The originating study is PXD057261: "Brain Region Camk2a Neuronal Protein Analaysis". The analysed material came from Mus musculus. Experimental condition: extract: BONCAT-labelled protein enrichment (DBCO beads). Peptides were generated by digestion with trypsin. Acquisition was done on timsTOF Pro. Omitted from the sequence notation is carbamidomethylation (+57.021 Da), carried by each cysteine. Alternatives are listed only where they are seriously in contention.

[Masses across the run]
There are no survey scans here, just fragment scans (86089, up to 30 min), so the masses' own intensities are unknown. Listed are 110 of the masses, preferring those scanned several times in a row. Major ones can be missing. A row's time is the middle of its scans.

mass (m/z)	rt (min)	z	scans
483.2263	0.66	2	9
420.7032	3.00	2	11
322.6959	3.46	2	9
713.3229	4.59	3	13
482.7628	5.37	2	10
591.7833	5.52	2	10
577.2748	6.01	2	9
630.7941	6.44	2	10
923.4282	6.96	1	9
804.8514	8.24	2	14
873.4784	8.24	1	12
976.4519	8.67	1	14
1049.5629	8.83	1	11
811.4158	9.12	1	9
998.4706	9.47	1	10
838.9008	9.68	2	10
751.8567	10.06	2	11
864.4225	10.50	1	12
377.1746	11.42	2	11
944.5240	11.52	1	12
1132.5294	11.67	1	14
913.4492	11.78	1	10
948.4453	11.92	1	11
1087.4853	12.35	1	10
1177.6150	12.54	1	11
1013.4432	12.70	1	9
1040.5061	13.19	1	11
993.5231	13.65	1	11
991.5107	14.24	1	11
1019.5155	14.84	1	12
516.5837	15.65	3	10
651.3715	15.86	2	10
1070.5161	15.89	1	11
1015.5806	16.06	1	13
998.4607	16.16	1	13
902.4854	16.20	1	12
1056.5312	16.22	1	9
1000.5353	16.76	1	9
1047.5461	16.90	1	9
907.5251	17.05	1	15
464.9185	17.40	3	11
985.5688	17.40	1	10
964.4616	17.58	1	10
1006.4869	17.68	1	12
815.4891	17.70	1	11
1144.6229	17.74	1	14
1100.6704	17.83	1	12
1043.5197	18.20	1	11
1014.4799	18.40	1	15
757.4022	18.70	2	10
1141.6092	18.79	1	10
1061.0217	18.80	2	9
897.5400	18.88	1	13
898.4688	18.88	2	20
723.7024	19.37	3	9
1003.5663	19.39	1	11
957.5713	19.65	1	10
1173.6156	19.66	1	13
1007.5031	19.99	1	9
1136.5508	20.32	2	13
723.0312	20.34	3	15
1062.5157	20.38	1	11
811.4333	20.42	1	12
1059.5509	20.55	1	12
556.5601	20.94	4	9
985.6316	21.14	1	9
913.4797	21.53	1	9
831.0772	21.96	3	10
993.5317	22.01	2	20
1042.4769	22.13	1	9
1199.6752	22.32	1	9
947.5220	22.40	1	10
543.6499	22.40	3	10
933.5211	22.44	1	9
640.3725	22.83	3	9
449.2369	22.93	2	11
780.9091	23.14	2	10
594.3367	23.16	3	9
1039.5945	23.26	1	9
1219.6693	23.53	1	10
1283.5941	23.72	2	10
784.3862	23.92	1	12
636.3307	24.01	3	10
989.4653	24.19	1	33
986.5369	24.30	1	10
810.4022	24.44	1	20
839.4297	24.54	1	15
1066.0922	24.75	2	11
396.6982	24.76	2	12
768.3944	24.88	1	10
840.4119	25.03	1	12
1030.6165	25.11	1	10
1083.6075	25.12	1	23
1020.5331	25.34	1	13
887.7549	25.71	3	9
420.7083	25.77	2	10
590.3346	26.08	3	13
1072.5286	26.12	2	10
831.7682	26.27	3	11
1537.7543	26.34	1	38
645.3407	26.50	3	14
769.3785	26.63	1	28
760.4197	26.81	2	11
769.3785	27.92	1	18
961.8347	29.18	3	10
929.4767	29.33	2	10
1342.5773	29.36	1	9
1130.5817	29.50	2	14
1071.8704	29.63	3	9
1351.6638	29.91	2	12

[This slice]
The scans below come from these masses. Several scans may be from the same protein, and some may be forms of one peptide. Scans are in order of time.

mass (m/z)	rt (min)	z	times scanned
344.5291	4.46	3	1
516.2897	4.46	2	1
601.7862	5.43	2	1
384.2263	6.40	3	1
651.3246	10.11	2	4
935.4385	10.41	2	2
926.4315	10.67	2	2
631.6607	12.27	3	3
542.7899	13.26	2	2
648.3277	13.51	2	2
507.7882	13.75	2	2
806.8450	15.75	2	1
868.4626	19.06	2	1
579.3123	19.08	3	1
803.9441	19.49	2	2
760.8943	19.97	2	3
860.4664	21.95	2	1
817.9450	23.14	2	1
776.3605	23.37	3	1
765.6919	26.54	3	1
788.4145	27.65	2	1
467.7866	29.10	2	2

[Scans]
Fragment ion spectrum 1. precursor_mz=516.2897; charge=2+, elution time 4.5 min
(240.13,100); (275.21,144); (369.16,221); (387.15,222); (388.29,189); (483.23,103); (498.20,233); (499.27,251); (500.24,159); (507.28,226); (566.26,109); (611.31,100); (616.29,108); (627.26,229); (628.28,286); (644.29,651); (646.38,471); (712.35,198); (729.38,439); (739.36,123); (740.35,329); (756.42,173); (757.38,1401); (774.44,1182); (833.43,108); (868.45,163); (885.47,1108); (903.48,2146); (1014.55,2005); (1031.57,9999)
Matches:
* KEQEELKK: high, 99%
From: U2 snRNP-associated SURP motif-containing protein (U2surp, Q6NV83)
Fragment ions:
(240.13,100) [b2-H2O+]; (275.21,144) [y2+]; (369.16,221) [none]; (387.15,222) [int. EQE]; (388.29,189) [y3+]; (483.23,103) [none]; (498.20,233) [none]; (499.27,251) [none]; (500.24,159) [none]; (507.28,226) [prec-H2O++]; (566.26,109) [none]; (611.31,100) [none]; (616.29,108) [a5+]; (627.26,229) [b5-NH3+]; (628.28,286) [none]; (644.29,651) [b5+]; (646.38,471) [y5+]; (712.35,198) [none]; (729.38,439) [none]; (739.36,123) [b6-H2O+]; (740.35,329) [b6-NH3+]; (756.42,173) [y6-H2O+]; (757.38,1401) [none]; (774.44,1182) [y6+]; (833.43,108) [none]; (868.45,163) [b7-NH3+]; (885.47,1108) [b7+]; (903.48,2146) [y7+]; (1014.55,2005) [none]; (1031.57,9999) [prec+]

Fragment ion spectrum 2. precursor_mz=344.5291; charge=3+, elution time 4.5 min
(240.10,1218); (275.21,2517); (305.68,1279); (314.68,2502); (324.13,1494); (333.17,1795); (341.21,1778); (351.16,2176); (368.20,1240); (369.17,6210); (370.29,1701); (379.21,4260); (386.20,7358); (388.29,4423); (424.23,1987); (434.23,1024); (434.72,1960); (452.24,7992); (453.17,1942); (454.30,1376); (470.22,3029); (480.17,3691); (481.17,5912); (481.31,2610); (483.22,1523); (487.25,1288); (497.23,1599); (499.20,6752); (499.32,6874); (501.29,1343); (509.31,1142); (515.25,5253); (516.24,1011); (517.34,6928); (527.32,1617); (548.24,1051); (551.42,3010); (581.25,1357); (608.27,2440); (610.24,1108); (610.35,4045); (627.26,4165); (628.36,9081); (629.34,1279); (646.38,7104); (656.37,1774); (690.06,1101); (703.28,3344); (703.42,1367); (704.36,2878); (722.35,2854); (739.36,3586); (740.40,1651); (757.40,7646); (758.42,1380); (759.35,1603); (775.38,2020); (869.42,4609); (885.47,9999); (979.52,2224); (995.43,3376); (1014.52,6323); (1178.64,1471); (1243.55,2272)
Same neutral mass as scan 1, at another charge and at about the same time. Recurring here: that scan's b7+, y2+, y3+ and y5+.
Matches:
* KEQEELKK: high, 99%
From: U2 snRNP-associated SURP motif-containing protein (U2surp, Q6NV83)
Fragment ions:
(240.10,1218) [none]; (275.21,2517) [y2+]; (305.68,1279) [none]; (314.68,2502) [y5-H2O++]; (324.13,1494) [none]; (333.17,1795) [none]; (341.21,1778) [none]; (351.16,2176) [none]; (368.20,1240) [b3-H2O+]; (369.17,6210) [none]; (370.29,1701) [none]; (379.21,4260) [y6-NH3++]; (386.20,7358) [b3+]; (388.29,4423) [y3+]; (424.23,1987) [none]; (434.23,1024) [b7-H2O++]; (434.72,1960) [b7-NH3++]; (452.24,7992) [y7++]; (453.17,1942) [none]; (454.30,1376) [none]; (470.22,3029) [none]; (480.17,3691) [none]; (481.17,5912) [none]; (481.31,2610) [none]; (483.22,1523) [none]; (487.25,1288) [a4+]; (497.23,1599) [b4-H2O+]; (499.20,6752) [none]; (499.32,6874) [y4-H2O+]; (501.29,1343) [none]; (509.31,1142) [none]; (515.25,5253) [b4+]; (516.24,1011) [none]; (517.34,6928) [y4+]; (527.32,1617) [none]; (548.24,1051) [none]; (551.42,3010) [none]; (581.25,1357) [none]; (608.27,2440) [none]; (610.24,1108) [none]; (610.35,4045) [none]; (627.26,4165) [b5-NH3+]; (628.36,9081) [y5-H2O+]; (629.34,1279) [none]; (646.38,7104) [y5+]; (656.37,1774) [none]; (690.06,1101) [none]; (703.28,3344) [none]; (703.42,1367) [none]; (704.36,2878) [none]; (722.35,2854) [none]; (739.36,3586) [b6-H2O+]; (740.40,1651) [none]; (757.40,7646) [y6-NH3+]; (758.42,1380) [none]; (759.35,1603) [none]; (775.38,2020) [none]; (869.42,4609) [none]; (885.47,9999) [b7+]; (979.52,2224) [none]; (995.43,3376) [none]; (1014.52,6323) [none]; (1178.64,1471) [none]; (1243.55,2272) [none]

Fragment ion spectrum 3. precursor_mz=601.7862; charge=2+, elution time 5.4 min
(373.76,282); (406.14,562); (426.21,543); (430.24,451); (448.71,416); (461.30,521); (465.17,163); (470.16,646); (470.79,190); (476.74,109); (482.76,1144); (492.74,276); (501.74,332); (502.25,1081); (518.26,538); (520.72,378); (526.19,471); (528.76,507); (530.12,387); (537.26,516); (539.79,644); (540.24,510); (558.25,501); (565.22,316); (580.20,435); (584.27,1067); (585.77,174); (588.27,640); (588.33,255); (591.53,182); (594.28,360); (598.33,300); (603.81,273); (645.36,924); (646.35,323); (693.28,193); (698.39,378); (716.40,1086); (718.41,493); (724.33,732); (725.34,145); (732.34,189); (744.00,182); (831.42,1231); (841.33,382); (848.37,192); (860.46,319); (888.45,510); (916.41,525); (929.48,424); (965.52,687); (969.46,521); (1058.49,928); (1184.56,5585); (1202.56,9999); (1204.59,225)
Matches:
* EANGDAGEKSPK: high, 99%
From: Nucleolar RNA helicase 2 (Ddx21, Q9JIK5)
Fragment ions:
(373.76,282) [none]; (406.14,562) [none]; (426.21,543) [none]; (430.24,451) [none]; (448.71,416) [none]; (461.30,521) [none]; (465.17,163) [none]; (470.16,646) [b5-NH3+]; (470.79,190) [none]; (476.74,109) [none]; (482.76,1144) [none]; (492.74,276) [y10-H2O++]; (501.74,332) [none]; (502.25,1081) [none]; (518.26,538) [none]; (520.72,378) [none]; (526.19,471) [none]; (528.76,507) [y11-NH3++]; (530.12,387) [none]; (537.26,516) [none]; (539.79,644) [none]; (540.24,510) [none]; (558.25,501) [none]; (565.22,316) [none]; (580.20,435) [none]; (584.27,1067) [none]; (585.77,174) [none]; (588.27,640) [none]; (588.33,255) [none]; (591.53,182) [none]; (594.28,360) [none]; (598.33,300) [none]; (603.81,273) [none]; (645.36,924) [y6+]; (646.35,323) [none]; (693.28,193) [none]; (698.39,378) [y7-H2O+]; (716.40,1086) [y7+]; (718.41,493) [none]; (724.33,732) [none]; (725.34,145) [none]; (732.34,189) [none]; (744.00,182) [none]; (831.42,1231) [y8+]; (841.33,382) [none]; (848.37,192) [none]; (860.46,319) [none]; (888.45,510) [y9+]; (916.41,525) [none]; (929.48,424) [none]; (965.52,687) [none]; (969.46,521) [none]; (1058.49,928) [none]; (1184.56,5585) [none]; (1202.56,9999) [none]; (1204.59,225) [none]

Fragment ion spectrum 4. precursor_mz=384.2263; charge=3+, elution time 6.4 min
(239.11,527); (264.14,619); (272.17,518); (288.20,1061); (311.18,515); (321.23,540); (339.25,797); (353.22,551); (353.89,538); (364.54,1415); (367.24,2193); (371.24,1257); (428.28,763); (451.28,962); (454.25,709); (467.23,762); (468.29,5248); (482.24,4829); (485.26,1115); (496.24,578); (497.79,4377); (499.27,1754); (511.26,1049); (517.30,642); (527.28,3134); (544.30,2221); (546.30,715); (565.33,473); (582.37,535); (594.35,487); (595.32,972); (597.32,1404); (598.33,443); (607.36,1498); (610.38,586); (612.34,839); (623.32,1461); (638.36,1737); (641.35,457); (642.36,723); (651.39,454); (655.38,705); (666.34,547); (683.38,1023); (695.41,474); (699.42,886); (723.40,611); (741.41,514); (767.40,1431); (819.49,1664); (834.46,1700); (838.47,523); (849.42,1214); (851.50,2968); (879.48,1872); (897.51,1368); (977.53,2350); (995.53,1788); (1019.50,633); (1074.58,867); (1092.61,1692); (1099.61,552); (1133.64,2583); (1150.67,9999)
Matches:
* RPLCRPVPR: high, 99%
From: Calcium binding protein 1 (Cabp1, D3Z1M4)
Fragment ions:
(239.11,527) [none]; (264.14,619) [b4++]; (272.17,518) [y2+]; (288.20,1061) [none]; (311.18,515) [none]; (321.23,540) [none]; (339.25,797) [a3+]; (353.22,551) [none]; (353.89,538) [none]; (364.54,1415) [none]; (367.24,2193) [b3+]; (371.24,1257) [y3+]; (428.28,763) [none]; (451.28,962) [none]; (454.25,709) [none]; (467.23,762) [none]; (468.29,5248) [y4+]; (482.24,4829) [none]; (485.26,1115) [none]; (496.24,578) [none]; (497.79,4377) [y8++]; (499.27,1754) [none]; (511.26,1049) [none]; (517.30,642) [none]; (527.28,3134) [b4+]; (544.30,2221) [none]; (546.30,715) [none]; (565.33,473) [none]; (582.37,535) [none]; (594.35,487) [none]; (595.32,972) [none]; (597.32,1404) [none]; (598.33,443) [none]; (607.36,1498) [y5-NH3+]; (610.38,586) [none]; (612.34,839) [none]; (623.32,1461) [none]; (638.36,1737) [none]; (641.35,457) [none]; (642.36,723) [none]; (651.39,454) [none]; (655.38,705) [a5+]; (666.34,547) [b5-NH3+]; (683.38,1023) [b5+]; (695.41,474) [none]; (699.42,886) [none]; (723.40,611) [int. PLCRPV]; (741.41,514) [none]; (767.40,1431) [y6-NH3+]; (819.49,1664) [none]; (834.46,1700) [none]; (838.47,523) [none]; (849.42,1214) [none]; (851.50,2968) [a7+]; (879.48,1872) [b7+]; (897.51,1368) [y7+]; (977.53,2350) [y8-NH3+]; (995.53,1788) [none]; (1019.50,633) [none]; (1074.58,867) [none]; (1092.61,1692) [none]; (1099.61,552) [none]; (1133.64,2583) [none]; (1150.67,9999) [prec+]

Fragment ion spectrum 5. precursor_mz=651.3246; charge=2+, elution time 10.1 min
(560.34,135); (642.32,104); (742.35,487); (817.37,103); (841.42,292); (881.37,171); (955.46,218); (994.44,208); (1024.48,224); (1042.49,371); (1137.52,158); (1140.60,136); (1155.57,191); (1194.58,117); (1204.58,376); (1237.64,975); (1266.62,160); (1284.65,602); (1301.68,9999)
Matches:
* PPIIEGNM(ox)ESAK: fairly high, 85%
From: Contactin-1 (Cntn1, P12960)
Fragment ions:
(560.34,135) [none]; (642.32,104) [prec-H2O++]; (742.35,487) [none]; (817.37,103) [y8-CH4SO+]; (841.42,292) [none]; (881.37,171) [y8+]; (955.46,218) [none]; (994.44,208) [y9+]; (1024.48,224) [none]; (1042.49,371) [none]; (1137.52,158) [b11-H2O+]; (1140.60,136) [none]; (1155.57,191) [none]; (1194.58,117) [none]; (1204.58,376) [y11+]; (1237.64,975) [none]; (1266.62,160) [none]; (1284.65,602) [none]; (1301.68,9999) [none]

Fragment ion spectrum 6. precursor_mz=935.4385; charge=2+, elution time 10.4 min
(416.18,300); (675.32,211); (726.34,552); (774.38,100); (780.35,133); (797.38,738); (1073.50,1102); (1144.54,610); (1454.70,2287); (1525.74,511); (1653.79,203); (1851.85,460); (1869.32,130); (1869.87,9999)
Matches:
* TDGAAPNVAPSDVGGGGGTNR: fairly high, 90%
From: Contactin-1 (Cntn1, P12960)
Fragment ions:
(416.18,300) [b5+]; (675.32,211) [y8+]; (726.34,552) [b8+]; (774.38,100) [y9+]; (780.35,133) [b9-NH3+]; (797.38,738) [b9+]; (1073.50,1102) [y12+]; (1144.54,610) [y13+]; (1454.70,2287) [y16+]; (1525.74,511) [y17+]; (1653.79,203) [y19+]; (1851.85,460) [none]; (1869.32,130) [none]; (1869.87,9999) [prec+]

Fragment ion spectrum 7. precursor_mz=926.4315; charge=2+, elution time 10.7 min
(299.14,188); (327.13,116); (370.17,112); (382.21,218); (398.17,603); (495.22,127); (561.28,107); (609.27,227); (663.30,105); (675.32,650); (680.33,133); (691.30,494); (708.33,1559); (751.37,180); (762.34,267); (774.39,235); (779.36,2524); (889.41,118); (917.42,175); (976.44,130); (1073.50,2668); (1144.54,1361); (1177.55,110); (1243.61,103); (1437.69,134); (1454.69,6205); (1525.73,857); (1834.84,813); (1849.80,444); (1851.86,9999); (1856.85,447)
Matches:
* TD(-h2o)GAAPNVAPSDVGGGGGTNR: low, 45%
* T(-h2o)DGAAPNVAPSDVGGGGGTNR: low, 40%
From: Contactin-1 (Cntn1, P12960)
Fragment ions for the leading candidate:
(299.14,188) [a4+]; (327.13,116) [b4+]; (370.17,112) [none]; (382.21,218) [int. APNV]; (398.17,603) [b5+]; (495.22,127) [b6+]; (561.28,107) [y6+]; (609.27,227) [b7+]; (663.30,105) [none]; (675.32,650) [y8+]; (680.33,133) [a8+]; (691.30,494) [b8-NH3+]; (708.33,1559) [b8+]; (751.37,180) [a9+]; (762.34,267) [b9-NH3+]; (774.39,235) [y9+]; (779.36,2524) [b9+]; (889.41,118) [y10+]; (917.42,175) [prec-H2O++]; (976.44,130) [y11+]; (1073.50,2668) [y12+]; (1144.54,1361) [y13+]; (1177.55,110) [b13+]; (1243.61,103) [y14+]; (1437.69,134) [y16-NH3+]; (1454.69,6205) [y16+]; (1525.73,857) [y17+]; (1834.84,813) [none]; (1849.80,444) [none]; (1851.86,9999) [prec+]; (1856.85,447) [none]

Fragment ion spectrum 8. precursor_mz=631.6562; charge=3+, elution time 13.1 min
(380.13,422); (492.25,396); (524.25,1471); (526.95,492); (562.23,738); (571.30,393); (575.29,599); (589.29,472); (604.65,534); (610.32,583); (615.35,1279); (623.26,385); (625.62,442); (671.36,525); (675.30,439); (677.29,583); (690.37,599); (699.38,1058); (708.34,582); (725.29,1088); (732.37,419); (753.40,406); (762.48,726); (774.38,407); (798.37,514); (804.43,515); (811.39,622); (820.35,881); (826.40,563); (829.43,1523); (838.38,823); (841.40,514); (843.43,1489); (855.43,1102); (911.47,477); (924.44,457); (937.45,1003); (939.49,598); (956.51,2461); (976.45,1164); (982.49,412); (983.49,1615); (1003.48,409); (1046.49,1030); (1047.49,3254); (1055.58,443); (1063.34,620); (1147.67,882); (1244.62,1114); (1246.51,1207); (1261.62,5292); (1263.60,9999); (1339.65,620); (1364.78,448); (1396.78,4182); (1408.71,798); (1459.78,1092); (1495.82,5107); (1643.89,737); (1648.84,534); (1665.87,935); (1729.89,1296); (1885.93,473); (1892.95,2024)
Matches:
* YSM(ox)VGGNLVINNPDKQK: high, 99%
From: Contactin-1 (Cntn1, P12960)
Fragment ions:
(380.13,422) [b3-H2O+]; (492.25,396) [none]; (524.25,1471) [none]; (526.95,492) [none]; (562.23,738) [none]; (571.30,393) [none]; (575.29,599) [none]; (589.29,472) [none]; (604.65,534) [none]; (610.32,583) [prec-CH4SO+++]; (615.35,1279) [y5+]; (623.26,385) [none]; (625.62,442) [none]; (671.36,525) [none]; (675.30,439) [none]; (677.29,583) [none]; (690.37,599) [y13-NH3++]; (699.38,1058) [none]; (708.34,582) [none]; (725.29,1088) [b7+]; (732.37,419) [none]; (753.40,406) [none]; (762.48,726) [none]; (774.38,407) [b8-CH4SO+]; (798.37,514) [none]; (804.43,515) [none]; (811.39,622) [none]; (820.35,881) [b8-H2O+]; (826.40,563) [y7-NH3+]; (829.43,1523) [none]; (838.38,823) [b8+]; (841.40,514) [none]; (843.43,1489) [y7+]; (855.43,1102) [none]; (911.47,477) [none]; (924.44,457) [none]; (937.45,1003) [b9+]; (939.49,598) [y8-NH3+]; (956.51,2461) [y8+]; (976.45,1164) [none]; (982.49,412) [none]; (983.49,1615) [none]; (1003.48,409) [none]; (1046.49,1030) [none]; (1047.49,3254) [none]; (1055.58,443) [y9+]; (1063.34,620) [none]; (1147.67,882) [none]; (1244.62,1114) [none]; (1246.51,1207) [none]; (1261.62,5292) [none]; (1263.60,9999) [none]; (1339.65,620) [none]; (1364.78,448) [none]; (1396.78,4182) [y13+]; (1408.71,798) [none]; (1459.78,1092) [none]; (1495.82,5107) [y14+]; (1643.89,737) [none]; (1648.84,534) [none]; (1665.87,935) [none]; (1729.89,1296) [y16+]; (1885.93,473) [none]; (1892.95,2024) [prec+]

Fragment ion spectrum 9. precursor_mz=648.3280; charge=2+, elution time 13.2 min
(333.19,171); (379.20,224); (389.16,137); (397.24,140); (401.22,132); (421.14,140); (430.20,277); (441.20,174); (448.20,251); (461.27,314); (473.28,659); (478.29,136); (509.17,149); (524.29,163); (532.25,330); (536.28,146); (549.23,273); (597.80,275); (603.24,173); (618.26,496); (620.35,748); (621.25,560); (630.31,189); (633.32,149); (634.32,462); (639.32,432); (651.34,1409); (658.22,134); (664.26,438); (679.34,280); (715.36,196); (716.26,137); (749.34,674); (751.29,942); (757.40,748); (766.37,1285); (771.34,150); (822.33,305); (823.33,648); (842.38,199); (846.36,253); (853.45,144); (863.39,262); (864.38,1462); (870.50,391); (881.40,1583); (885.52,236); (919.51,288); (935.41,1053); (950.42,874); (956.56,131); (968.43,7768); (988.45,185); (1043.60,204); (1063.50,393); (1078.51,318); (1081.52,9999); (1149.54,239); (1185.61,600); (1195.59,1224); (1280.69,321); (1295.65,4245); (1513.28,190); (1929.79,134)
Matches:
* TILSDDW(kyn)KDAK: fairly high, 90%
From: Contactin-1 (Cntn1, P12960)
Fragment ions:
(333.19,171) [none]; (379.20,224) [none]; (389.16,137) [none]; (397.24,140) [b4-H2O+]; (401.22,132) [none]; (421.14,140) [int. DDW(kyn)]; (430.20,277) [none]; (441.20,174) [y7++]; (448.20,251) [none]; (461.27,314) [y4+]; (473.28,659) [none]; (478.29,136) [none]; (509.17,149) [none]; (524.29,163) [none]; (532.25,330) [y9-H2O++]; (536.28,146) [none]; (549.23,273) [int. DDW(kyn)K]; (597.80,275) [y10++]; (603.24,173) [none]; (618.26,496) [none]; (620.35,748) [none]; (621.25,560) [none]; (630.31,189) [none]; (633.32,149) [none]; (634.32,462) [y5-NH3+]; (639.32,432) [prec-H2O++]; (651.34,1409) [y5+]; (658.22,134) [none]; (664.26,438) [none]; (679.34,280) [none]; (715.36,196) [none]; (716.26,137) [none]; (749.34,674) [y6-NH3+]; (751.29,942) [none]; (757.40,748) [none]; (766.37,1285) [y6+]; (771.34,150) [none]; (822.33,305) [none]; (823.33,648) [none]; (842.38,199) [none]; (846.36,253) [none]; (853.45,144) [none]; (863.39,262) [y7-H2O+]; (864.38,1462) [y7-NH3+]; (870.50,391) [none]; (881.40,1583) [y7+]; (885.52,236) [none]; (919.51,288) [none]; (935.41,1053) [none]; (950.42,874) [y8-H2O+]; (956.56,131) [none]; (968.43,7768) [y8+]; (988.45,185) [none]; (1043.60,204) [none]; (1063.50,393) [y9-H2O+]; (1078.51,318) [b9+]; (1081.52,9999) [y9+]; (1149.54,239) [b10+]; (1185.61,600) [none]; (1195.59,1224) [none]; (1280.69,321) [none]; (1295.65,4245) [prec+]; (1513.28,190) [none]; (1929.79,134) [none]

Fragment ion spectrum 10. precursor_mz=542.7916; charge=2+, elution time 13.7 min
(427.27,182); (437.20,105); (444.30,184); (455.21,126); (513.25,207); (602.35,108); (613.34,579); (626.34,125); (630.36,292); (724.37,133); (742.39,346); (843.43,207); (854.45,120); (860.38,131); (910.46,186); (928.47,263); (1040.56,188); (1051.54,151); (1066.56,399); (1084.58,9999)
Matches:
* (pyro)-QLTEADLRR: fairly high, 90%
From: MAGUK p55 subfamily member 2 (Mpp2, Q9WV34)
Fragment ions:
(427.27,182) [y3-NH3+]; (437.20,105) [b4-H2O+]; (444.30,184) [y3+]; (455.21,126) [b4+]; (513.25,207) [none]; (602.35,108) [none]; (613.34,579) [y5-NH3+]; (626.34,125) [none]; (630.36,292) [y5+]; (724.37,133) [none]; (742.39,346) [y6-NH3+]; (843.43,207) [y7-NH3+]; (854.45,120) [none]; (860.38,131) [none]; (910.46,186) [b8+]; (928.47,263) [none]; (1040.56,188) [none]; (1051.54,151) [none]; (1066.56,399) [none]; (1084.58,9999) [prec+]

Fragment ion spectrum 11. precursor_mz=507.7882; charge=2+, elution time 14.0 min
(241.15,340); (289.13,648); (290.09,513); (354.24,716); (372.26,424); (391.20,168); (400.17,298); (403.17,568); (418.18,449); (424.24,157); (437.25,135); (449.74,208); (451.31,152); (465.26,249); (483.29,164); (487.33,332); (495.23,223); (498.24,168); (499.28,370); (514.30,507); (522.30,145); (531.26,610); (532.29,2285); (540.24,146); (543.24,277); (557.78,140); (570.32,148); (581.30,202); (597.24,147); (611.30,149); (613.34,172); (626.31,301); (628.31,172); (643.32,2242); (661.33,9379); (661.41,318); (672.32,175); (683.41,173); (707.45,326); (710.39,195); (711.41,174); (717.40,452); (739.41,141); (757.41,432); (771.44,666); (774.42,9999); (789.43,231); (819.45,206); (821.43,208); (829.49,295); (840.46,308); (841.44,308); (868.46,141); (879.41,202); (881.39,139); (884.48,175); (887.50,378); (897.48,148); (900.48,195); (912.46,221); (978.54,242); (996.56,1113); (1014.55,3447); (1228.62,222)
Matches:
* (fo)-VIIECKPK: fairly high, 85%
From: Contactin-1 (Cntn1, P12960)
Fragment ions:
(241.15,340) [b2+]; (289.13,648) [int. CK]; (290.09,513) [none]; (354.24,716) [b3+]; (372.26,424) [y3+]; (391.20,168) [none]; (400.17,298) [none]; (403.17,568) [int. IEC]; (418.18,449) [none]; (424.24,157) [none]; (437.25,135) [none]; (449.74,208) [none]; (451.31,152) [none]; (465.26,249) [none]; (483.29,164) [none]; (487.33,332) [none]; (495.23,223) [none]; (498.24,168) [none]; (499.28,370) [none]; (514.30,507) [none]; (522.30,145) [none]; (531.26,610) [int. IECK]; (532.29,2285) [y4+]; (540.24,146) [none]; (543.24,277) [none]; (557.78,140) [none]; (570.32,148) [none]; (581.30,202) [none]; (597.24,147) [none]; (611.30,149) [none]; (613.34,172) [none]; (626.31,301) [none]; (628.31,172) [none]; (643.32,2242) [none]; (661.33,9379) [y5+]; (661.41,318) [none]; (672.32,175) [none]; (683.41,173) [none]; (707.45,326) [none]; (710.39,195) [none]; (711.41,174) [none]; (717.40,452) [none]; (739.41,141) [none]; (757.41,432) [none]; (771.44,666) [none]; (774.42,9999) [y6+]; (789.43,231) [none]; (819.45,206) [none]; (821.43,208) [none]; (829.49,295) [none]; (840.46,308) [a7+]; (841.44,308) [none]; (868.46,141) [b7+]; (879.41,202) [none]; (881.39,139) [none]; (884.48,175) [none]; (887.50,378) [y7+]; (897.48,148) [none]; (900.48,195) [none]; (912.46,221) [none]; (978.54,242) [none]; (996.56,1113) [none]; (1014.55,3447) [none]; (1228.62,222) [none]

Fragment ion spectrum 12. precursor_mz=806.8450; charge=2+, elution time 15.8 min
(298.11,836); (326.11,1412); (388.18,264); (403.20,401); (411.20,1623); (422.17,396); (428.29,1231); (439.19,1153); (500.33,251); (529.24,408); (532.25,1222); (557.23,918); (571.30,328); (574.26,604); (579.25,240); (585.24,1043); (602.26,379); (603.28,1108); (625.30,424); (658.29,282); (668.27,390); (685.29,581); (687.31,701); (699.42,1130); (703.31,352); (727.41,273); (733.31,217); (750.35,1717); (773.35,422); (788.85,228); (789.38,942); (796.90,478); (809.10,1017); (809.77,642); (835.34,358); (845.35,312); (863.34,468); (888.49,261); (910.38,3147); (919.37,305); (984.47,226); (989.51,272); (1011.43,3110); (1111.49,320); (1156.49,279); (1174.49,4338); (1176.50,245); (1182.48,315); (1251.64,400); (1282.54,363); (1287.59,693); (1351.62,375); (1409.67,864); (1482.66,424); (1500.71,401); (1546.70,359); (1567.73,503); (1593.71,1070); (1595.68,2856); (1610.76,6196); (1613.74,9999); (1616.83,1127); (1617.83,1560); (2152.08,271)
Matches:
* ND(-h2o)GGIYTCFAENNR: fairly high, 85%
From: Contactin-1 (Cntn1, P12960)
Fragment ions:
(298.11,836) [a4+]; (326.11,1412) [b4+]; (388.18,264) [none]; (403.20,401) [y3+]; (411.20,1623) [a5+]; (422.17,396) [b5-NH3+]; (428.29,1231) [none]; (439.19,1153) [b5+]; (500.33,251) [none]; (529.24,408) [none]; (532.25,1222) [y4+]; (557.23,918) [none]; (571.30,328) [none]; (574.26,604) [a6+]; (579.25,240) [none]; (585.24,1043) [b6-NH3+]; (602.26,379) [b6+]; (603.28,1108) [y5+]; (625.30,424) [none]; (658.29,282) [none]; (668.27,390) [none]; (685.29,581) [b7-H2O+]; (687.31,701) [none]; (699.42,1130) [none]; (703.31,352) [b7+]; (727.41,273) [none]; (733.31,217) [none]; (750.35,1717) [y6+]; (773.35,422) [none]; (788.85,228) [none]; (789.38,942) [none]; (796.90,478) [none]; (809.10,1017) [none]; (809.77,642) [none]; (835.34,358) [a8+]; (845.35,312) [none]; (863.34,468) [b8+]; (888.49,261) [none]; (910.38,3147) [y7+]; (919.37,305) [none]; (984.47,226) [none]; (989.51,272) [none]; (1011.43,3110) [y8+]; (1111.49,320) [none]; (1156.49,279) [y9-H2O+]; (1174.49,4338) [y9+]; (1176.50,245) [none]; (1182.48,315) [none]; (1251.64,400) [none]; (1282.54,363) [none]; (1287.59,693) [y10+]; (1351.62,375) [none]; (1409.67,864) [none]; (1482.66,424) [none]; (1500.71,401) [none]; (1546.70,359) [none]; (1567.73,503) [none]; (1593.71,1070) [none]; (1595.68,2856) [none]; (1610.76,6196) [none]; (1613.74,9999) [none]; (1616.83,1127) [none]; (1617.83,1560) [none]; (2152.08,271) [none]

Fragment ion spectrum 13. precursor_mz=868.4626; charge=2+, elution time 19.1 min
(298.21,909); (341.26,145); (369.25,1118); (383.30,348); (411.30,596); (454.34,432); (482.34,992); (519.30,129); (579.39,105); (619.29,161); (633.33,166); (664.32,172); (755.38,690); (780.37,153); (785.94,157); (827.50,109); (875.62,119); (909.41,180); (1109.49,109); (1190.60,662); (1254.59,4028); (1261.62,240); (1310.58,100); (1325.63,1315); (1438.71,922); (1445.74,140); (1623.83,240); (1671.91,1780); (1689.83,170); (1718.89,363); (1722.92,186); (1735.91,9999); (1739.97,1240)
Matches:
* ILALAPTFEM(ox)NPM(ox)KK: high, 99%
From: Contactin-1 (Cntn1, P12960)
Fragment ions:
(298.21,909) [b3+]; (341.26,145) [none]; (369.25,1118) [int. LALA]; (383.30,348) [a4+]; (411.30,596) [b4+]; (454.34,432) [a5+]; (482.34,992) [b5+]; (519.30,129) [y4+]; (579.39,105) [b6+]; (619.29,161) [y10-NH3++]; (633.33,166) [y5+]; (664.32,172) [none]; (755.38,690) [y13++]; (780.37,153) [y6+]; (785.94,157) [none]; (827.50,109) [b8+]; (875.62,119) [none]; (909.41,180) [y7+]; (1109.49,109) [none]; (1190.60,662) [y10-CH4SO+]; (1254.59,4028) [y10+]; (1261.62,240) [y11-CH4SO+]; (1310.58,100) [none]; (1325.63,1315) [y11+]; (1438.71,922) [y12+]; (1445.74,140) [none]; (1623.83,240) [none]; (1671.91,1780) [none]; (1689.83,170) [none]; (1718.89,363) [none]; (1722.92,186) [none]; (1735.91,9999) [prec+]; (1739.97,1240) [none]

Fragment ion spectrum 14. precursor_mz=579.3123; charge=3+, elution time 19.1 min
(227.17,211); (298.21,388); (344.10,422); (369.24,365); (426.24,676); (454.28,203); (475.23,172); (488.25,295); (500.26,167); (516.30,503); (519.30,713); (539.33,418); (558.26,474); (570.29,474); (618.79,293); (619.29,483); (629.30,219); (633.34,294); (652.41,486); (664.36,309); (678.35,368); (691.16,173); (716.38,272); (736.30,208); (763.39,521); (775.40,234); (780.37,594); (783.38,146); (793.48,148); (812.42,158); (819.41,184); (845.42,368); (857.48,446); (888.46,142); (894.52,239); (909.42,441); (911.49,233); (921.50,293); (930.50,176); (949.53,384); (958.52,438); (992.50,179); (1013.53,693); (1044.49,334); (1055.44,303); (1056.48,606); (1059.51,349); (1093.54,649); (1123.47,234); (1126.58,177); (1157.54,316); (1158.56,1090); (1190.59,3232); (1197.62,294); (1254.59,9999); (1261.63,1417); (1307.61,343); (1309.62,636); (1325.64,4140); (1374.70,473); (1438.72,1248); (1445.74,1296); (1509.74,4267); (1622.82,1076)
Same neutral mass as scan 13, in a different charge state and at about the same time. Recurring here: scan 13's b3+, y4+, y5+, y6+, y7+, y10+, y11+ and y12+.
Matches:
* ILALAPTFEM(ox)NPM(ox)KK: high, 99%
From: Contactin-1 (Cntn1, P12960)
Fragment ions:
(227.17,211) [b2+]; (298.21,388) [b3+]; (344.10,422) [none]; (369.24,365) [none]; (426.24,676) [none]; (454.28,203) [none]; (475.23,172) [none]; (488.25,295) [none]; (500.26,167) [none]; (516.30,503) [none]; (519.30,713) [y4+]; (539.33,418) [none]; (558.26,474) [none]; (570.29,474) [none]; (618.79,293) [y10-H2O++]; (619.29,483) [y10-NH3++]; (629.30,219) [none]; (633.34,294) [y5+]; (652.41,486) [none]; (664.36,309) [none]; (678.35,368) [none]; (691.16,173) [none]; (716.38,272) [y6-CH4SO+]; (736.30,208) [int. PTFEM(ox)N]; (763.39,521) [none]; (775.40,234) [none]; (780.37,594) [y6+]; (783.38,146) [none]; (793.48,148) [none]; (812.42,158) [none]; (819.41,184) [none]; (845.42,368) [y7-CH4SO+]; (857.48,446) [none]; (888.46,142) [none]; (894.52,239) [none]; (909.42,441) [y7+]; (911.49,233) [none]; (921.50,293) [none]; (930.50,176) [none]; (949.53,384) [none]; (958.52,438) [none]; (992.50,179) [none]; (1013.53,693) [none]; (1044.49,334) [none]; (1055.44,303) [none]; (1056.48,606) [y8+]; (1059.51,349) [none]; (1093.54,649) [y9-CH4SO+]; (1123.47,234) [none]; (1126.58,177) [none]; (1157.54,316) [y9+]; (1158.56,1090) [none]; (1190.59,3232) [y10-CH4SO+]; (1197.62,294) [none]; (1254.59,9999) [y10+]; (1261.63,1417) [y11-CH4SO+]; (1307.61,343) [y11-H2O+]; (1309.62,636) [none]; (1325.64,4140) [y11+]; (1374.70,473) [none]; (1438.72,1248) [y12+]; (1445.74,1296) [y13-CH4SO+]; (1509.74,4267) [y13+]; (1622.82,1076) [y14+]

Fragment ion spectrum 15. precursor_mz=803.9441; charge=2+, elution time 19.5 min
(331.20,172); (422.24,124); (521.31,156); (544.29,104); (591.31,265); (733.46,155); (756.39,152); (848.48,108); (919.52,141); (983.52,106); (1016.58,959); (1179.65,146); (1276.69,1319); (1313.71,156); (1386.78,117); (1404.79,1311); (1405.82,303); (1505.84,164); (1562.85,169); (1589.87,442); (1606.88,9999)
Matches:
* TTKPYPADIVVQFK: high, 99%
From: Contactin-1 (Cntn1, P12960)
Fragment ions:
(331.20,172) [b3+]; (422.24,124) [y3+]; (521.31,156) [y4+]; (544.29,104) [none]; (591.31,265) [b5+]; (733.46,155) [y6+]; (756.39,152) [none]; (848.48,108) [y7+]; (919.52,141) [y8+]; (983.52,106) [none]; (1016.58,959) [y9+]; (1179.65,146) [y10+]; (1276.69,1319) [y11+]; (1313.71,156) [b12+]; (1386.78,117) [y12-H2O+]; (1404.79,1311) [y12+]; (1405.82,303) [none]; (1505.84,164) [y13+]; (1562.85,169) [none]; (1589.87,442) [none]; (1606.88,9999) [prec+]

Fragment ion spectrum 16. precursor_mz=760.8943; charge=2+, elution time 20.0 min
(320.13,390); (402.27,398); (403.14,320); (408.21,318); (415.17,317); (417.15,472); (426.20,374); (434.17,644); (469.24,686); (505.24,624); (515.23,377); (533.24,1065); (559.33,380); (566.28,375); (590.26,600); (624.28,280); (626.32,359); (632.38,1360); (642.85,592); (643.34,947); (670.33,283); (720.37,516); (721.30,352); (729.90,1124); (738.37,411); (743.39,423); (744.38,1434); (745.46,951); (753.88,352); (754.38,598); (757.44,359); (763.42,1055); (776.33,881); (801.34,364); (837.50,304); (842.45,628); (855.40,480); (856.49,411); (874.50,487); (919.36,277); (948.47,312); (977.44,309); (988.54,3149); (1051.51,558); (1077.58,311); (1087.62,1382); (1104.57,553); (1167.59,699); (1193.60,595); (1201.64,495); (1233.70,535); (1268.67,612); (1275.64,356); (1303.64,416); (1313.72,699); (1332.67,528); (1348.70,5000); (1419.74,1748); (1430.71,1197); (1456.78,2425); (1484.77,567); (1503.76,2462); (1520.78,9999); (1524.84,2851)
Matches: none found

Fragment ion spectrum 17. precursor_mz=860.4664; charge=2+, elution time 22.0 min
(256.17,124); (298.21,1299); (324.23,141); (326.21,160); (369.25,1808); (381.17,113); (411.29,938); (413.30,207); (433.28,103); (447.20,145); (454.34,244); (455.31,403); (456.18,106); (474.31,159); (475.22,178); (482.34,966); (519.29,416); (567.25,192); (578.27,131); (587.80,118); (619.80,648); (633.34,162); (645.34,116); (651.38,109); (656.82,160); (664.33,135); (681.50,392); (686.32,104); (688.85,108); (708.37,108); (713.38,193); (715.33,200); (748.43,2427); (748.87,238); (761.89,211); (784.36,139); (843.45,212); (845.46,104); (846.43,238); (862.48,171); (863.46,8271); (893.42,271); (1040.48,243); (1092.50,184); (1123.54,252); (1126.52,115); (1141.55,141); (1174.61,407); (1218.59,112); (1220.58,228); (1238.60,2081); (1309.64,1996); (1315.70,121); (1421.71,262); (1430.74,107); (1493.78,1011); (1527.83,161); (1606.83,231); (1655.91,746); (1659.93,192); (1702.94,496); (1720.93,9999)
Compared with scan 13, this peptide measures about 15.99 Da lighter. The peaks in common include that scan's b3+, b4+, b5+, y4+ and y5+. Shifted by that mass: scan 13's y7+ to 893.42, y10+ to 1238.60, y11+ to 1309.64.
Matches:
* ILALAPTFEMNPM(ox)KK: high, 98%
From: Contactin-1 (Cntn1, P12960)
Fragment ions:
(256.17,124) [int. ALA]; (298.21,1299) [b3+]; (324.23,141) [none]; (326.21,160) [none]; (369.25,1808) [int. LALA]; (381.17,113) [none]; (411.29,938) [b4+]; (413.30,207) [none]; (433.28,103) [none]; (447.20,145) [none]; (454.34,244) [a5+]; (455.31,403) [none]; (456.18,106) [none]; (474.31,159) [none]; (475.22,178) [int. PTFE]; (482.34,966) [b5+]; (519.29,416) [y4+]; (567.25,192) [none]; (578.27,131) [none]; (587.80,118) [y10-CH4SO++]; (619.80,648) [y10++]; (633.34,162) [y5+]; (645.34,116) [none]; (651.38,109) [none]; (656.82,160) [none]; (664.33,135) [none]; (681.50,392) [none]; (686.32,104) [none]; (688.85,108) [none]; (708.37,108) [none]; (713.38,193) [none]; (715.33,200) [none]; (748.43,2427) [none]; (748.87,238) [none]; (761.89,211) [none]; (784.36,139) [none]; (843.45,212) [none]; (845.46,104) [none]; (846.43,238) [none]; (862.48,171) [none]; (863.46,8271) [none]; (893.42,271) [y7+]; (1040.48,243) [y8+]; (1092.50,184) [none]; (1123.54,252) [y9-H2O+]; (1126.52,115) [none]; (1141.55,141) [y9+]; (1174.61,407) [none]; (1218.59,112) [none]; (1220.58,228) [y10-H2O+]; (1238.60,2081) [y10+]; (1309.64,1996) [y11+]; (1315.70,121) [none]; (1421.71,262) [none]; (1430.74,107) [none]; (1493.78,1011) [y13+]; (1527.83,161) [none]; (1606.83,231) [y14+]; (1655.91,746) [none]; (1659.93,192) [none]; (1702.94,496) [none]; (1720.93,9999) [none]

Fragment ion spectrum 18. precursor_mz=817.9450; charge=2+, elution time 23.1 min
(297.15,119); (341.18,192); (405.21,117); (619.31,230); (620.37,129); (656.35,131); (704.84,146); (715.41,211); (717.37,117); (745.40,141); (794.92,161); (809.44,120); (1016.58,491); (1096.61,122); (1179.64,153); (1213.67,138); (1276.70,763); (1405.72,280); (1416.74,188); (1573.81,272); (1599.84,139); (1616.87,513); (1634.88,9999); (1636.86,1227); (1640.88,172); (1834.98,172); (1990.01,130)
Matches:
* (fo)-TTKPYPADIVVQFK: very low, 35%
From: Contactin-1 (Cntn1, P12960), if the peptide is right
Fragment ions:
(297.15,119) [none]; (341.18,192) [b3-H2O+]; (405.21,117) [y3-NH3+]; (619.31,230) [b5+]; (620.37,129) [y5+]; (656.35,131) [none]; (704.84,146) [none]; (715.41,211) [none]; (717.37,117) [none]; (745.40,141) [none]; (794.92,161) [none]; (809.44,120) [prec-NH3++]; (1016.58,491) [y9+]; (1096.61,122) [none]; (1179.64,153) [y10+]; (1213.67,138) [b11+]; (1276.70,763) [y11+]; (1405.72,280) [none]; (1416.74,188) [none]; (1573.81,272) [none]; (1599.84,139) [none]; (1616.87,513) [none]; (1634.88,9999) [prec+]; (1636.86,1227) [none]; (1640.88,172) [none]; (1834.98,172) [none]; (1990.01,130) [none]

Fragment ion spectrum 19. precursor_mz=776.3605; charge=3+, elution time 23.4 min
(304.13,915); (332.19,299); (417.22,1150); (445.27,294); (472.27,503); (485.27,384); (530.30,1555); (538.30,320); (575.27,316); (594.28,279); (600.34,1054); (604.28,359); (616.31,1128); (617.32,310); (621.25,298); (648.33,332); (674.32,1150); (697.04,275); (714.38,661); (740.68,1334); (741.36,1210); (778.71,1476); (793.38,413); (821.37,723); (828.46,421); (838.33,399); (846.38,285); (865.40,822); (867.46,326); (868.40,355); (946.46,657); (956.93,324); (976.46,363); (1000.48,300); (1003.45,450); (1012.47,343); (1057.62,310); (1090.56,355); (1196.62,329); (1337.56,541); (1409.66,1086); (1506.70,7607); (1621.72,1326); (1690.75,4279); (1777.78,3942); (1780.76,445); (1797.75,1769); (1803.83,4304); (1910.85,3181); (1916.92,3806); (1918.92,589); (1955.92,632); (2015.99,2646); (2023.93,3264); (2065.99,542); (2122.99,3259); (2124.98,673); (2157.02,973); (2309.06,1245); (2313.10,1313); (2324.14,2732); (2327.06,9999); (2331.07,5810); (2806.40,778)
Matches:
* GM(ox)VLLCDP(ox)PYHFPDDLSYR: low, 40%
From: Contactin-1 (Cntn1, P12960), if the peptide is right
Fragment ions:
(304.13,915) [b3+]; (332.19,299) [none]; (417.22,1150) [b4+]; (445.27,294) [none]; (472.27,503) [none]; (485.27,384) [none]; (530.30,1555) [b5+]; (538.30,320) [y4+]; (575.27,316) [y9++]; (594.28,279) [none]; (600.34,1054) [none]; (604.28,359) [none]; (616.31,1128) [none]; (617.32,310) [none]; (621.25,298) [none]; (648.33,332) [none]; (674.32,1150) [none]; (697.04,275) [none]; (714.38,661) [none]; (740.68,1334) [none]; (741.36,1210) [b7-CH4SO+]; (778.71,1476) [none]; (793.38,413) [none]; (821.37,723) [none]; (828.46,421) [none]; (838.33,399) [none]; (846.38,285) [none]; (865.40,822) [y7+]; (867.46,326) [none]; (868.40,355) [none]; (946.46,657) [none]; (956.93,324) [none]; (976.46,363) [none]; (1000.48,300) [none]; (1003.45,450) [y16-H2O++]; (1012.47,343) [y8+]; (1057.62,310) [none]; (1090.56,355) [none]; (1196.62,329) [none]; (1337.56,541) [none]; (1409.66,1086) [y11+]; (1506.70,7607) [none]; (1621.72,1326) [none]; (1690.75,4279) [none]; (1777.78,3942) [none]; (1780.76,445) [y14-NH3+]; (1797.75,1769) [y14+]; (1803.83,4304) [none]; (1910.85,3181) [y15+]; (1916.92,3806) [none]; (1918.92,589) [none]; (1955.92,632) [none]; (2015.99,2646) [none]; (2023.93,3264) [y16+]; (2065.99,542) [none]; (2122.99,3259) [y17+]; (2124.98,673) [none]; (2157.02,973) [none]; (2309.06,1245) [none]; (2313.10,1313) [none]; (2324.14,2732) [none]; (2327.06,9999) [prec+]; (2331.07,5810) [none]; (2806.40,778) [none]

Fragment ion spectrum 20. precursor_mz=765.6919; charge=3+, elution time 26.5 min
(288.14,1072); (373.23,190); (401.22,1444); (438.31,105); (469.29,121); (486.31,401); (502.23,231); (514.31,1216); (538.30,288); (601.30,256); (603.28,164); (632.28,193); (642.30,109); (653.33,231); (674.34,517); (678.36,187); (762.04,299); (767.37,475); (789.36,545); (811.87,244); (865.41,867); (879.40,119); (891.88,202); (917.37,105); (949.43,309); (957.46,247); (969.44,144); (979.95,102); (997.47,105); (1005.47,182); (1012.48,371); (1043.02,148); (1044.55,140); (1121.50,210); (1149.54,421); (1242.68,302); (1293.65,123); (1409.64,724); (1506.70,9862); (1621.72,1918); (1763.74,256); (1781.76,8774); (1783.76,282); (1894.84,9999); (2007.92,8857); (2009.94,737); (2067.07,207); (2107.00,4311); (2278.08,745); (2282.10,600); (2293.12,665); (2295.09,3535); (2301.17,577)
Matches:
* GMVLLCDPPYHFPDDLSYR: high, 99%
From: Contactin-1 (Cntn1, P12960)
Fragment ions:
(288.14,1072) [b3+]; (373.23,190) [a4+]; (401.22,1444) [b4+]; (438.31,105) [none]; (469.29,121) [none]; (486.31,401) [a5+]; (502.23,231) [int. LLCD]; (514.31,1216) [b5+]; (538.30,288) [y4+]; (601.30,256) [none]; (603.28,164) [none]; (632.28,193) [none]; (642.30,109) [b11++]; (653.33,231) [y5+]; (674.34,517) [b6+]; (678.36,187) [none]; (762.04,299) [none]; (767.37,475) [none]; (789.36,545) [b7+]; (811.87,244) [none]; (865.41,867) [y7+]; (879.40,119) [b15++]; (891.88,202) [none]; (917.37,105) [none]; (949.43,309) [none]; (957.46,247) [none]; (969.44,144) [none]; (979.95,102) [none]; (997.47,105) [none]; (1005.47,182) [none]; (1012.48,371) [y8+]; (1043.02,148) [none]; (1044.55,140) [none]; (1121.50,210) [none]; (1149.54,421) [y9+]; (1242.68,302) [none]; (1293.65,123) [none]; (1409.64,724) [y11+]; (1506.70,9862) [y12+]; (1621.72,1918) [y13+]; (1763.74,256) [y14-H2O+]; (1781.76,8774) [y14+]; (1783.76,282) [none]; (1894.84,9999) [y15+]; (2007.92,8857) [y16+]; (2009.94,737) [none]; (2067.07,207) [none]; (2107.00,4311) [y17+]; (2278.08,745) [none]; (2282.10,600) [none]; (2293.12,665) [none]; (2295.09,3535) [none]; (2301.17,577) [none]

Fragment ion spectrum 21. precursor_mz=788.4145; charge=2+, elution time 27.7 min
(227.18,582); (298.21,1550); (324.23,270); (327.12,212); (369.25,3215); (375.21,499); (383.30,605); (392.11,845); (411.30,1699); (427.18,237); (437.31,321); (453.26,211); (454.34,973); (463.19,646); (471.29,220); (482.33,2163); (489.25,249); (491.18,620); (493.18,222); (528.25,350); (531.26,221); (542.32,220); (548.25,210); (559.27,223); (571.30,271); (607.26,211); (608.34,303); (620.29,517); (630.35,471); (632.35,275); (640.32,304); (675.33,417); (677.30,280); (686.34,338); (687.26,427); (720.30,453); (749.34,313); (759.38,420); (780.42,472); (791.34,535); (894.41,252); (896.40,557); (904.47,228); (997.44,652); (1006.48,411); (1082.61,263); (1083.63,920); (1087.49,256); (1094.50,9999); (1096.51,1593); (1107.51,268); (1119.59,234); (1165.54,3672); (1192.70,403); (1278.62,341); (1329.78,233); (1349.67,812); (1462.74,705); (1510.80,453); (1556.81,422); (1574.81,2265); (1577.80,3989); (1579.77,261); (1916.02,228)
Against scan 17, this peptide measures about 144.10 Da lighter. The peaks in common include scan 17's b3+, b4+ and b5+. Moved by the same mass: scan 17's y5+ to 489.25 (y4+ here), y8+ to 896.40 (y7+ here), y9+ to 997.44 (y8+ here), y10+ to 1094.50 (y9+ here), y11+ to 1165.54 (y10+ here).
Matches:
* ILALAPTFEMNPMK: high, 99%
From: Contactin-1 (Cntn1, P12960)
Fragment ions:
(227.18,582) [b2+]; (298.21,1550) [b3+]; (324.23,270) [none]; (327.12,212) [none]; (369.25,3215) [int. LALA]; (375.21,499) [y3+]; (383.30,605) [a4+]; (392.11,845) [none]; (411.30,1699) [b4+]; (427.18,237) [none]; (437.31,321) [none]; (453.26,211) [none]; (454.34,973) [a5+]; (463.19,646) [none]; (471.29,220) [none]; (482.33,2163) [b5+]; (489.25,249) [y4+]; (491.18,620) [none]; (493.18,222) [none]; (528.25,350) [none]; (531.26,221) [none]; (542.32,220) [none]; (548.25,210) [none]; (559.27,223) [none]; (571.30,271) [none]; (607.26,211) [none]; (608.34,303) [none]; (620.29,517) [y5+]; (630.35,471) [none]; (632.35,275) [none]; (640.32,304) [none]; (675.33,417) [y12++]; (677.30,280) [none]; (686.34,338) [none]; (687.26,427) [none]; (720.30,453) [int. PTFEMN]; (749.34,313) [y6+]; (759.38,420) [none]; (780.42,472) [none]; (791.34,535) [none]; (894.41,252) [none]; (896.40,557) [y7+]; (904.47,228) [none]; (997.44,652) [y8+]; (1006.48,411) [none]; (1082.61,263) [none]; (1083.63,920) [none]; (1087.49,256) [none]; (1094.50,9999) [y9+]; (1096.51,1593) [none]; (1107.51,268) [none]; (1119.59,234) [none]; (1165.54,3672) [y10+]; (1192.70,403) [none]; (1278.62,341) [y11+]; (1329.78,233) [none]; (1349.67,812) [y12+]; (1462.74,705) [y13+]; (1510.80,453) [none]; (1556.81,422) [none]; (1574.81,2265) [none]; (1577.80,3989) [none]; (1579.77,261) [none]; (1916.02,228) [none]

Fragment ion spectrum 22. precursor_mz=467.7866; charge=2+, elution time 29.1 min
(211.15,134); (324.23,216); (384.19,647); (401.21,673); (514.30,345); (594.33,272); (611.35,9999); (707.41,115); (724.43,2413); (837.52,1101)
Matches:
* PLIPIPER: high, 99%
From: Contactin-1 (Cntn1, P12960)
Fragment ions:
(211.15,134) [b2+]; (324.23,216) [b3+]; (384.19,647) [y3-NH3+]; (401.21,673) [y3+]; (514.30,345) [y4+]; (594.33,272) [y5-NH3+]; (611.35,9999) [y5+]; (707.41,115) [y6-NH3+]; (724.43,2413) [y6+]; (837.52,1101) [y7+]

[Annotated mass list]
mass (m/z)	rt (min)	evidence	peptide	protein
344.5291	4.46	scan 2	KEQEELKK	U2surp
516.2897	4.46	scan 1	KEQEELKK	U2surp
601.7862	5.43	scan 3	EANGDAGEKSPK	Ddx21
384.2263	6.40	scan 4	RPLCRPVPR	Cabp1
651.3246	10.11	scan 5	PPIIEGNM(ox)ESAK	Cntn1
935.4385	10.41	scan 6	TDGAAPNVAPSDVGGGGGTNR	Cntn1
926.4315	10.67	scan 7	TD(-h2o)GAAPNVAPSDVGGGGGTNR (site uncertain)	Cntn1
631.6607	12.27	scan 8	YSM(ox)VGGNLVINNPDKQK	Cntn1
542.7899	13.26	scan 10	(pyro)-QLTEADLRR	Mpp2
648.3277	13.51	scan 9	TILSDDW(kyn)KDAK	Cntn1
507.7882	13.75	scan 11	(fo)-VIIECKPK	Cntn1
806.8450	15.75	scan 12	ND(-h2o)GGIYTCFAENNR	Cntn1
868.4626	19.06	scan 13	ILALAPTFEM(ox)NPM(ox)KK	Cntn1
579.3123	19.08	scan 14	ILALAPTFEM(ox)NPM(ox)KK	Cntn1
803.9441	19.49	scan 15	TTKPYPADIVVQFK	Cntn1
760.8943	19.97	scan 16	unknown	-
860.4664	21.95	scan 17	ILALAPTFEMNPM(ox)KK	Cntn1
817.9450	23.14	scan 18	(fo)-TTKPYPADIVVQFK (only a guess)	Cntn1, if the peptide is right
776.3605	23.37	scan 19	GM(ox)VLLCDP(ox)PYHFPDDLSYR (only a guess)	Cntn1, if the peptide is right
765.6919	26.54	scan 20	GMVLLCDPPYHFPDDLSYR	Cntn1
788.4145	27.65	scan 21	ILALAPTFEMNPMK	Cntn1
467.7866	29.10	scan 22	PLIPIPER	Cntn1

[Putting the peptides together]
- Scans 5, 6, 7, 8, 9, 11, 12, 13, 14, 15, 17, 20, 21 and 22: 11 peptides of Contactin-1 (Cntn1, P12960). These scans cover residues 91-107, 153-171, 228-249, 408-422, 432-439, 477-490, 645-655, 658-669 and 703-723 of its 1020 residues. Scans 18 and 19 may belong here too.